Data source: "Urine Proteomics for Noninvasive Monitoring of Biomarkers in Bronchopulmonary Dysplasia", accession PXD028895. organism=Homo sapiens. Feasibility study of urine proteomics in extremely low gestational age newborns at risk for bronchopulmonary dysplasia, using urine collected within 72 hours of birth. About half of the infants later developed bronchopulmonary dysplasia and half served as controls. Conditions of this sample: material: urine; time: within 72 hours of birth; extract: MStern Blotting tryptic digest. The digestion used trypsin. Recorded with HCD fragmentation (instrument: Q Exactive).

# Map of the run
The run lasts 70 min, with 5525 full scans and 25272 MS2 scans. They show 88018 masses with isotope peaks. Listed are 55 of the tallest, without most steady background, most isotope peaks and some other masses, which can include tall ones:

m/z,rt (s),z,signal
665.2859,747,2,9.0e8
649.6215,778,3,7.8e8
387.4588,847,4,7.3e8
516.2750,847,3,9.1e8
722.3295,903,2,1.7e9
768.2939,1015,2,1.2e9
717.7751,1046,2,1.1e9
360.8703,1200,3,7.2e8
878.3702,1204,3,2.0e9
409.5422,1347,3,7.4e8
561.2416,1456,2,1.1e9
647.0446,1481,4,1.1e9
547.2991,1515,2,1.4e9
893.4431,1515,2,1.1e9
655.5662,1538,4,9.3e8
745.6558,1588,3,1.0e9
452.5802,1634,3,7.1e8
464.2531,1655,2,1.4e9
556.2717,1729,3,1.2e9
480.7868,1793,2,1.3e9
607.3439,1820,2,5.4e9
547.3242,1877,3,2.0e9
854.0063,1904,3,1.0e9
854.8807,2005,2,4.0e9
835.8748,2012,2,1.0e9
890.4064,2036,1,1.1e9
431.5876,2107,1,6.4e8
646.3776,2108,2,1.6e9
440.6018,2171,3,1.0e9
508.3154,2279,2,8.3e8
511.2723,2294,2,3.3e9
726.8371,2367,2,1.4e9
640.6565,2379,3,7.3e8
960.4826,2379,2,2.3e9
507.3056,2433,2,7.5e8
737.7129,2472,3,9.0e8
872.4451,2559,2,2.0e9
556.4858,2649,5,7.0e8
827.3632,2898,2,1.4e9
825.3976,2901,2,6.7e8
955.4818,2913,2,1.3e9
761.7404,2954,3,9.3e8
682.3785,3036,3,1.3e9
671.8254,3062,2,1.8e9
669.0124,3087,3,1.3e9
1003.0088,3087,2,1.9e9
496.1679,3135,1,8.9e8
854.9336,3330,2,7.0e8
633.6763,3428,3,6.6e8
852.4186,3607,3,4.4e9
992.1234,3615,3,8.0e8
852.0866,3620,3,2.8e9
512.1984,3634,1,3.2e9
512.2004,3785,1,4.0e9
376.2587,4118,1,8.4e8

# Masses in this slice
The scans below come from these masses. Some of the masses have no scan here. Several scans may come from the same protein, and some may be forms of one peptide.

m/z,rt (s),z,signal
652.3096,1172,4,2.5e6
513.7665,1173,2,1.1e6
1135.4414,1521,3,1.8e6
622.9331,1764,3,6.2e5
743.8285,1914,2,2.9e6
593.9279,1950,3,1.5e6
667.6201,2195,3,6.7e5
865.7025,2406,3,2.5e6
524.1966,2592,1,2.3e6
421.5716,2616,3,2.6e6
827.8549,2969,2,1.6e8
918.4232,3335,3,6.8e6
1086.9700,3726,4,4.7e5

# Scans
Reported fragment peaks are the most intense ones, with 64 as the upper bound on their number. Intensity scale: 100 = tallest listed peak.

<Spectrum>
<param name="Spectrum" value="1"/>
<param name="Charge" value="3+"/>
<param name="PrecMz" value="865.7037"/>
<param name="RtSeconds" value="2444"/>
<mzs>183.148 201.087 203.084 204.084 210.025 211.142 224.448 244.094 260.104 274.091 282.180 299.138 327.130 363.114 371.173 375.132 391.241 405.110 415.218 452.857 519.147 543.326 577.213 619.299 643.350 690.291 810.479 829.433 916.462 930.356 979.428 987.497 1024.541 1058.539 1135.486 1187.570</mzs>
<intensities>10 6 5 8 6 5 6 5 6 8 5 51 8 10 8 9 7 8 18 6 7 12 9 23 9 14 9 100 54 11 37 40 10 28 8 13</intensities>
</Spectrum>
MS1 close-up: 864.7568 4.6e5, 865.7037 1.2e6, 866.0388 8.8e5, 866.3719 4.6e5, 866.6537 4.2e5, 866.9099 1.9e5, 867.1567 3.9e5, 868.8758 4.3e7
Top hit: MAC(+57.02)VDINEC(+57.02)DEAEAASPLC(+57.02)VNAR (fairly high, 90%)
From: Latent-transforming growth factor beta-binding protein 4 (LTBP4, Q8N2S1)
What each peak is: 619.299 -> y(5), 829.433 -> y(7), 415.218 -> y(7)++, 916.462 -> y(8), 987.497 -> y(9), 1058.539 -> y(10), 1187.570 -> y(11), 203.084 -> b(2), 363.114 -> b(3), 577.213 -> b(5), 690.291 -> b(6), 183.148 -> PL-CO internal, 201.087 -> EA internal, 211.142 -> PL internal, 244.094 -> NE internal, 260.104 -> C(+57.02)V internal, 371.173 -> PLC(+57.02) internal, 375.132 -> C(+57.02)VD internal, 519.147 -> NEC(+57.02)D internal

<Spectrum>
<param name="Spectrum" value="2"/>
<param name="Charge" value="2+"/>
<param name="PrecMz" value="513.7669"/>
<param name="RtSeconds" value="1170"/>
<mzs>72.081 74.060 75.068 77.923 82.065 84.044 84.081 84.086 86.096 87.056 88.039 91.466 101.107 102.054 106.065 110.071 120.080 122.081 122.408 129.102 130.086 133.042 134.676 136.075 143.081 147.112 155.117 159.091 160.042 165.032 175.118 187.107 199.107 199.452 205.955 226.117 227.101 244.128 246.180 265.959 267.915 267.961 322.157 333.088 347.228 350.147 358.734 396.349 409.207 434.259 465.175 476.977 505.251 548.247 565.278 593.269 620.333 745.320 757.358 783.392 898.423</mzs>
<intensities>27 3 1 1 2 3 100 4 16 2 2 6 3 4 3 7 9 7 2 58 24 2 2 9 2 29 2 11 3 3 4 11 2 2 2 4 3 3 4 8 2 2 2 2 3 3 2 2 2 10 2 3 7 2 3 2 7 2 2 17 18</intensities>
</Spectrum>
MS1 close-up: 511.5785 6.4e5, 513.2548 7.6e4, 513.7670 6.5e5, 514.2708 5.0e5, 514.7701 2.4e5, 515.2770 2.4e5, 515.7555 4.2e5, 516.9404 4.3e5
Top hit: KDYWSTVK (high, 99%)
From: Apolipoprotein C-III (APOC3, P02656)
What each peak is: 147.112 -> y(1), 246.180 -> y(2), 347.228 -> y(3), 434.259 -> y(4), 620.333 -> y(5), 783.392 -> y(6), 898.423 -> y(7), 244.128 -> b(2), 593.269 -> b(4), 129.102 -> y(1)-H2O, 130.086 -> y(1)-NH3, 226.117 -> b(2)-H2O, 227.101 -> b(2)-NH3, 101.107 -> a(1), 505.251 -> precursor-NH3++, 465.175 -> DYW internal, 72.081 -> Imm-V, 74.060 -> Imm-T, 84.081 -> Imm-K-NH3, 88.039 -> Imm-D, 136.075 -> Imm-Y, 159.091 -> Imm-W

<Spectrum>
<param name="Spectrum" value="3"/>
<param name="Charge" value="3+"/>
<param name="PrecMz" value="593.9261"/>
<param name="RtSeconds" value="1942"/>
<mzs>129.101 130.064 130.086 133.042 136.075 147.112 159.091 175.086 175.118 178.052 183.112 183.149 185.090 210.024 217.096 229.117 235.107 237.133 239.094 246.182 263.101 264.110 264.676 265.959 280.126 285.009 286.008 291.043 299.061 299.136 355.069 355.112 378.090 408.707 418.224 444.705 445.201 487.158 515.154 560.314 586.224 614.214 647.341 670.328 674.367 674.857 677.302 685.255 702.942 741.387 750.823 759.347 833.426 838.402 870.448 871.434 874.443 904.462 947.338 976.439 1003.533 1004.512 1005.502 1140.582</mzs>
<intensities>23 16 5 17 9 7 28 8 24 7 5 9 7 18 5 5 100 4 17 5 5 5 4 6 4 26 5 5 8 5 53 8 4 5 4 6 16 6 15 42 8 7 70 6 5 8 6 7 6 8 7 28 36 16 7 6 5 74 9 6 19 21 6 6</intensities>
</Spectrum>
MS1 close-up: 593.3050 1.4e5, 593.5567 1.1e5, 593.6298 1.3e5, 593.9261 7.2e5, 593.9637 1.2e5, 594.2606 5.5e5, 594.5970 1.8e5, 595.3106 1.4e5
Top hit: DFC(+57.02)GC(+57.02)HVAWSGSQLR (high, 99%)
From: Alpha-N-acetylglucosaminidase (NAGLU, P54802)
What each peak is: 175.118 -> y(1), 560.314 -> y(5), 647.341 -> y(6), 833.426 -> y(7), 904.462 -> y(8), 1003.533 -> y(9), 1140.582 -> y(10), 759.347 -> y(13)++, 263.101 -> b(2), 947.338 -> b(8), 408.707 -> y(7)-NH3++, 670.328 -> y(12)-H2O++, 750.823 -> y(13)-NH3++, 235.107 -> a(2), 237.133 -> HV internal, 378.090 -> C(+57.02)GC(+57.02) internal, 133.042 -> Imm-C(cam), 159.091 -> Imm-W

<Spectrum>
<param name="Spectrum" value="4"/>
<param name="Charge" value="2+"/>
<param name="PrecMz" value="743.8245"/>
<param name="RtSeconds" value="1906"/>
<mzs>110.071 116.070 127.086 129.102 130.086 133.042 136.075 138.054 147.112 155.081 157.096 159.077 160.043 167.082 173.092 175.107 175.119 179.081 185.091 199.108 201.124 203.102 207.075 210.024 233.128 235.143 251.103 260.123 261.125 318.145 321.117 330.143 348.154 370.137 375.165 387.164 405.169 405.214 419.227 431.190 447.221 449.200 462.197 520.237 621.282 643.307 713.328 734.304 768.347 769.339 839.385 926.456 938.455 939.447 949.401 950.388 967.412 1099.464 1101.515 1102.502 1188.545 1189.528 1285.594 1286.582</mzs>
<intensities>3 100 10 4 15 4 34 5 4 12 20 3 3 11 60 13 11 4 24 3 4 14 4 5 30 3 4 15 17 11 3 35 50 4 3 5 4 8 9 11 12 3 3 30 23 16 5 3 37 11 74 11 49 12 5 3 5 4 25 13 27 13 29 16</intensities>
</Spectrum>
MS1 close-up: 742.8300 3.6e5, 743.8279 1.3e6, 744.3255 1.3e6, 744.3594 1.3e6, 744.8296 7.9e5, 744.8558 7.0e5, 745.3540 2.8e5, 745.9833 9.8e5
Top hit: GPYSNPYSTPYSGP (high, 99%)
From: Fibulin-5 (FBLN5, Q9UBX5)
What each peak is: 116.070 -> y(1), 173.092 -> y(2), 260.123 -> y(3), 520.237 -> y(5), 621.282 -> y(6), 155.081 -> b(2), 318.145 -> b(3), 967.412 -> b(9), 387.164 -> b(4)-H2O, 949.401 -> b(9)-H2O, 950.388 -> b(9)-NH3, 127.086 -> a(2), 330.143 -> PYS-H2O internal, 348.154 -> PYS internal, 375.165 -> NPY internal, 449.200 -> PYST internal, 462.197 -> PYSN internal, 136.075 -> Imm-Y

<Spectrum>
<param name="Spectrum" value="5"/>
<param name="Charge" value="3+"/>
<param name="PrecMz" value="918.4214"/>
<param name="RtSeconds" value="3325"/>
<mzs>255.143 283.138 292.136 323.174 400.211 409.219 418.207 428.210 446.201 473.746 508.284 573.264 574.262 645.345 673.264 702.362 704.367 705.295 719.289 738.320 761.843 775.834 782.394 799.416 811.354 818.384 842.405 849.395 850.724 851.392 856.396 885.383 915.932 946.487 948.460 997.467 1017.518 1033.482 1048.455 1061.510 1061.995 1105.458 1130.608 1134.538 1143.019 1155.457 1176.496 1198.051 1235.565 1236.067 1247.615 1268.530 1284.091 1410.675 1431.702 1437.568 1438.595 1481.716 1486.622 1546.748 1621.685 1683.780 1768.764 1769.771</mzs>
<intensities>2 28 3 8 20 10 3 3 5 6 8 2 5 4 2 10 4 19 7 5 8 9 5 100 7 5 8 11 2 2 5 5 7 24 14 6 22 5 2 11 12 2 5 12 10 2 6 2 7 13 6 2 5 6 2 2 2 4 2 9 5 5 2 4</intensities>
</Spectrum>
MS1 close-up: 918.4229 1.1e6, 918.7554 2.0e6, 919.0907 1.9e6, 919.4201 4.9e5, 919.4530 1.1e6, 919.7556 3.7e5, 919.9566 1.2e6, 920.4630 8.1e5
Top hit: EEVLQSTTGVSHYATDSWDGVVEDK as its M+1 isotope (low, 45%)
From: Versican core protein (VCAN, P13611), if the peptide is right
What each peak is: 1621.685 -> y(14), 811.354 -> y(14)++, 1198.051 -> y(22)++, 1247.615 -> y(23)++, 1431.702 -> b(13), 851.392 -> b(16)-NH3++

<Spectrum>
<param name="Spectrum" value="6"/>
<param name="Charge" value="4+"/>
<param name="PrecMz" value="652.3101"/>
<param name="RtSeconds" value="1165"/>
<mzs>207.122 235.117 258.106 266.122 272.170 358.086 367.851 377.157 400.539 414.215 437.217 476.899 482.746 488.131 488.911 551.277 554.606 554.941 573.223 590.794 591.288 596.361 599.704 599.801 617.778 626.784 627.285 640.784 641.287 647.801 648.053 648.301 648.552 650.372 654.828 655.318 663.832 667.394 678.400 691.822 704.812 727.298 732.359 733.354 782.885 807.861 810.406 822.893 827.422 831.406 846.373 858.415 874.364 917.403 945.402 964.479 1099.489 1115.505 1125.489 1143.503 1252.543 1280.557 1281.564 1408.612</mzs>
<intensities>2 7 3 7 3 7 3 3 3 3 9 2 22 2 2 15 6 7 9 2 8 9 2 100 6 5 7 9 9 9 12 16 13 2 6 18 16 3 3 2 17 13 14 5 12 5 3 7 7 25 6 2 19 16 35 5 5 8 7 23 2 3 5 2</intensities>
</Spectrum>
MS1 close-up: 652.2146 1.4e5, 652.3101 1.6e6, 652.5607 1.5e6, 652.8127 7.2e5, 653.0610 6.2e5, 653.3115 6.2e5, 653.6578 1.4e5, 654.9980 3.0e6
Top hit: C(+39.99)IC(+57.02)RPGFAPTHQPHHC(+57.02)APARPR (medium, 70%)
From: Latent-transforming growth factor beta-binding protein 4 (LTBP4, Q8N2S1), if the peptide is right
What each peak is: 272.170 -> y(2), 596.361 -> y(5), 667.394 -> y(6), 827.422 -> y(7), 414.215 -> y(7)++, 964.479 -> y(8), 482.746 -> y(8)++, 551.277 -> y(9)++, 367.851 -> y(9)+++, 599.801 -> y(10)++, 663.832 -> y(11)++, 732.359 -> y(12)++, 782.885 -> y(13)++, 831.406 -> y(14)++, 554.606 -> y(14)+++, 573.223 -> b(4), 727.298 -> b(6), 874.364 -> b(7), 945.402 -> b(8), 1143.503 -> b(10), 1280.557 -> b(11), 640.784 -> b(11)++, 1408.612 -> b(12), 704.812 -> b(12)++, 650.372 -> y(6)-NH3, 810.406 -> y(7)-NH3, 591.288 -> y(10)-NH3++, 655.318 -> y(11)-NH3++, 822.893 -> y(14)-NH3++, 858.415 -> y(15)-NH3++, 1125.489 -> b(10)-H2O, 846.373 -> a(7), 917.403 -> a(8), 1115.505 -> a(10), 647.801 -> precursor-H2O++++, 648.053 -> precursor-NH3++++, 207.122 -> PH-CO internal, 235.117 -> PH internal, 266.122 -> HQ internal, 554.941 -> y(14)+++ M+1, 641.287 -> b(11)++ M+1, 648.301 -> precursor-NH3++++ M+1, 648.552 -> precursor-NH3++++ M+2

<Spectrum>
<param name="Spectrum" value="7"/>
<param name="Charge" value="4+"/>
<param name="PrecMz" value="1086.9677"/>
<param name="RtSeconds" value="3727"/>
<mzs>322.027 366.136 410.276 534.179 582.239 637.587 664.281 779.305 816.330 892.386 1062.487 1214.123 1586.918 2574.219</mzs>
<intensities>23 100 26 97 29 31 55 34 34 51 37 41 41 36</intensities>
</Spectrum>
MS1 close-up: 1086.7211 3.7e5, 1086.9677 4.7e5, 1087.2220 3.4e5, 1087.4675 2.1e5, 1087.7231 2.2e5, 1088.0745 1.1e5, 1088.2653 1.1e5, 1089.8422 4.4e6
Top hit: SFPEPEEPPEGGSYAGSLAEPYEELEAEEC(+57.02)GILDGC(+57.02)TNGR as its M+2 isotope (low, 60%)
From: Latent-transforming growth factor beta-binding protein 4 (LTBP4, Q8N2S1), if the peptide is right
What each peak is: 664.281 -> y(6), 779.305 -> y(7), 892.386 -> y(8), 1062.487 -> y(10), 816.330 -> b(7), 582.239 -> PEPEE internal

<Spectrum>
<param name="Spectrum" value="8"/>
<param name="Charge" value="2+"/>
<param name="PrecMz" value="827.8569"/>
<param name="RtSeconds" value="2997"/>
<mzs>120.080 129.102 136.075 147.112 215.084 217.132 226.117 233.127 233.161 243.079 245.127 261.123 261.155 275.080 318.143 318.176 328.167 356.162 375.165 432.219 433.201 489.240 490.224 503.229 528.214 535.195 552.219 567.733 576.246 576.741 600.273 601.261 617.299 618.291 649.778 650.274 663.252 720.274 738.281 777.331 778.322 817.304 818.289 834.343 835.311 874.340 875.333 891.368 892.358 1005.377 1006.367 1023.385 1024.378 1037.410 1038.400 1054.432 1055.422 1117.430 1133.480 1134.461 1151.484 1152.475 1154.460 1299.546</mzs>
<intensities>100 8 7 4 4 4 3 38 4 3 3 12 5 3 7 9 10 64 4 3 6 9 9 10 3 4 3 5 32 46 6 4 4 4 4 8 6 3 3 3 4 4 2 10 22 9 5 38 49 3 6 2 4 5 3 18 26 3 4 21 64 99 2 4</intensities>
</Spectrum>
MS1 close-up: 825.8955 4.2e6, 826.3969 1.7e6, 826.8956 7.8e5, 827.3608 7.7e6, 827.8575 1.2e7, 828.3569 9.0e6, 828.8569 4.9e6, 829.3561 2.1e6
Top hit: HTYTSWDLEDMEK (medium, 70%)
From: Rho GTPase-activating protein 32 (ARHGAP32, A7KAX9), if the peptide is right
What each peak is: 147.112 -> y(1), 1152.475 -> y(9), 576.741 -> y(9)++, 503.229 -> b(4), 891.368 -> b(7), 1133.480 -> b(9), 129.102 -> y(1)-H2O, 1134.461 -> y(9)-H2O, 567.733 -> y(9)-H2O++, 375.165 -> TSW internal, 136.075 -> Imm-Y

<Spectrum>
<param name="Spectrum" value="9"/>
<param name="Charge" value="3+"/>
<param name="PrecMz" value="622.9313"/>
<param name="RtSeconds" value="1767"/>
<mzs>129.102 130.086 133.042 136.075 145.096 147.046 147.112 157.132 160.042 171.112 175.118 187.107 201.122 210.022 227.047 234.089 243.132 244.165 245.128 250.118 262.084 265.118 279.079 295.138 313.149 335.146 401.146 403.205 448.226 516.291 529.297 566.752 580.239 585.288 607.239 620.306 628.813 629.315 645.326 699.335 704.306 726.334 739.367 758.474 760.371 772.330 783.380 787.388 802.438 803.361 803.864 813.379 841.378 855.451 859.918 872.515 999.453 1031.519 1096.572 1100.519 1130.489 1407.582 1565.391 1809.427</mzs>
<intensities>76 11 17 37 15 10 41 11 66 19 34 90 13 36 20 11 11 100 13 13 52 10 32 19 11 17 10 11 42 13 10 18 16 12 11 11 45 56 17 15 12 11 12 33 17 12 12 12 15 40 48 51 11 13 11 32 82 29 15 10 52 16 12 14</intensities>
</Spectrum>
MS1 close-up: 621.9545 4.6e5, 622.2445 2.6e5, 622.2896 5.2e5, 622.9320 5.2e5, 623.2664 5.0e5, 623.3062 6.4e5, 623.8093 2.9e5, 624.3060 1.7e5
Top hit: TC(+57.02)PTNYMWNNHIC(+57.02)R (high, 99%)
From: Vascular endothelial growth factor C (VEGFC, P49767)
What each peak is: 175.118 -> y(1), 335.146 -> y(2), 448.226 -> y(3), 585.288 -> y(4), 699.335 -> y(5), 813.379 -> y(6), 999.453 -> y(7), 1130.489 -> y(8), 1407.582 -> y(10), 704.306 -> y(10)++, 803.361 -> y(12)++, 262.084 -> b(2), 234.089 -> a(2), 295.138 -> PTN-H2O internal, 313.149 -> PTN internal, 133.042 -> Imm-C(cam), 136.075 -> Imm-Y, 803.864 -> y(12)++ M+1

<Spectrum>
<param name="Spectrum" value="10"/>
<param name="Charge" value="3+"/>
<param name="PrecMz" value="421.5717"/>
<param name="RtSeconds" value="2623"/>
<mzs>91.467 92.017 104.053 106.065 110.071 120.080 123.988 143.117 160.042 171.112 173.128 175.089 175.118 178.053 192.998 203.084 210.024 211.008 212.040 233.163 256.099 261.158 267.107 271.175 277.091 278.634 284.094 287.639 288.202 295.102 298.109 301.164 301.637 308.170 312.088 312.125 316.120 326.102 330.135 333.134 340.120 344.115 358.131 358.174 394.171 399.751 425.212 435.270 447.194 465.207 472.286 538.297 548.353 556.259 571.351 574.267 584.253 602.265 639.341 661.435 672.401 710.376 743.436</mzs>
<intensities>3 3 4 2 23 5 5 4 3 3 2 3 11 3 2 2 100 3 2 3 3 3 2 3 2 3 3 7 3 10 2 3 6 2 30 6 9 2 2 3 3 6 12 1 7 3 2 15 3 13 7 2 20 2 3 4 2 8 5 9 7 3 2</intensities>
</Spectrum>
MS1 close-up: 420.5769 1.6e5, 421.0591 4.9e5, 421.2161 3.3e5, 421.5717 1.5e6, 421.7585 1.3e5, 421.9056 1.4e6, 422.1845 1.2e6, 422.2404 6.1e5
Top hit: (+27.99)-EHVAHLLFLR (fairly high, 85%)
From: Alpha-1-acid glycoprotein 2 (ORM2, P19652)
What each peak is: 175.118 -> y(1), 288.202 -> y(2), 435.270 -> y(3), 548.353 -> y(4), 661.435 -> y(5), 399.751 -> y(6)++, 295.102 -> b(2), 394.171 -> b(3), 465.207 -> b(4), 602.265 -> b(5), 301.637 -> b(5)++, 358.174 -> b(6)++, 271.175 -> y(2)-NH3, 277.091 -> b(2)-H2O, 447.194 -> b(4)-H2O, 584.253 -> b(5)-H2O, 267.107 -> a(2), 574.267 -> a(5), 308.170 -> HVA internal, 110.071 -> Imm-H, 120.080 -> Imm-F

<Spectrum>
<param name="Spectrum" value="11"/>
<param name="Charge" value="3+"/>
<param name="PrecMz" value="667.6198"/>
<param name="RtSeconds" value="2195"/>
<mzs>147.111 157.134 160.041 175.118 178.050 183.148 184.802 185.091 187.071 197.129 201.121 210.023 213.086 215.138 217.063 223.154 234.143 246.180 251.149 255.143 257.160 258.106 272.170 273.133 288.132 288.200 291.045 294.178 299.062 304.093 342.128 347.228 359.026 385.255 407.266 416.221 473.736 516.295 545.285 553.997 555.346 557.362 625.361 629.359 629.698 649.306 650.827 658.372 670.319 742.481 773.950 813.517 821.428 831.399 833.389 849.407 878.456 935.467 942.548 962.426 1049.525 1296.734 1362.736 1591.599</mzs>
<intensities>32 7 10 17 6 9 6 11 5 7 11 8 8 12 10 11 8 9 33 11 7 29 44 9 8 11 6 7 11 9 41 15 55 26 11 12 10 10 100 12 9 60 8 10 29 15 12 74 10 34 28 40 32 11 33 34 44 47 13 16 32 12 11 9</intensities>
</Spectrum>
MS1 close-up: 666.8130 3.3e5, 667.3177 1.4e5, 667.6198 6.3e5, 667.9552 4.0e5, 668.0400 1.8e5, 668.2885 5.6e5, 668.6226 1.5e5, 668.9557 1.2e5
Top hit: GDMM(+15.99)C(+57.02)VNQNGGYLC(+57.02)IPR (fairly high, 90%); alternatively GDM(+15.99)MC(+57.02)VNQNGGYLC(+57.02)IPR (very low, 5%)
Positional isomers that this scan does not fully resolve.
From: Fibulin-5 (FBLN5, Q9UBX5)
What each peak is under the best match: 175.118 -> y(1), 272.170 -> y(2), 385.255 -> y(3), 545.285 -> y(4), 658.372 -> y(5), 821.428 -> y(6), 878.456 -> y(7), 935.467 -> y(8), 1049.525 -> y(9), 304.093 -> b(3), 255.143 -> y(2)-NH3

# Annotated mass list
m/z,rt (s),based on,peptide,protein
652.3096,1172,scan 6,C(+39.99)IC(+57.02)RPGFAPTHQPHHC(+57.02)APARPR (uncertain),"LTBP4, if the peptide is right"
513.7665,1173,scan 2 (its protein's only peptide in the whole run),KDYWSTVK,APOC3 (rests on one peptide)
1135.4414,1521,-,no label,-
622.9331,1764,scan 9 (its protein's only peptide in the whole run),TC(+57.02)PTNYMWNNHIC(+57.02)R,VEGFC (rests on one peptide)
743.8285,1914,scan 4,GPYSNPYSTPYSGP,FBLN5
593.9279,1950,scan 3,DFC(+57.02)GC(+57.02)HVAWSGSQLR,NAGLU
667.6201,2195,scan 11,GDMM(+15.99)C(+57.02)VNQNGGYLC(+57.02)IPR (site uncertain),FBLN5
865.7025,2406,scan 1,MAC(+57.02)VDINEC(+57.02)DEAEAASPLC(+57.02)VNAR,LTBP4
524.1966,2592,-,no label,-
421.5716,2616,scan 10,(+27.99)-EHVAHLLFLR,ORM2
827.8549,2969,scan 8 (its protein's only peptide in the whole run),HTYTSWDLEDMEK (uncertain),"ARHGAP32, if the peptide is right (rests on one peptide)"
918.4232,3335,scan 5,EEVLQSTTGVSHYATDSWDGVVEDK as its M+1 isotope (only a guess),"VCAN, if the peptide is right"
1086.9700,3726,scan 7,SFPEPEEPPEGGSYAGSLAEPYEELEAEEC(+57.02)GILDGC(+57.02)TNGR as its M+2 isotope (uncertain),"LTBP4, if the peptide is right"

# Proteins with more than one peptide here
- Scans 4 and 11: 2 peptides of Fibulin-5 (FBLN5, Q9UBX5). These scans cover residues 55-71 and 78-91 of its 448 residues.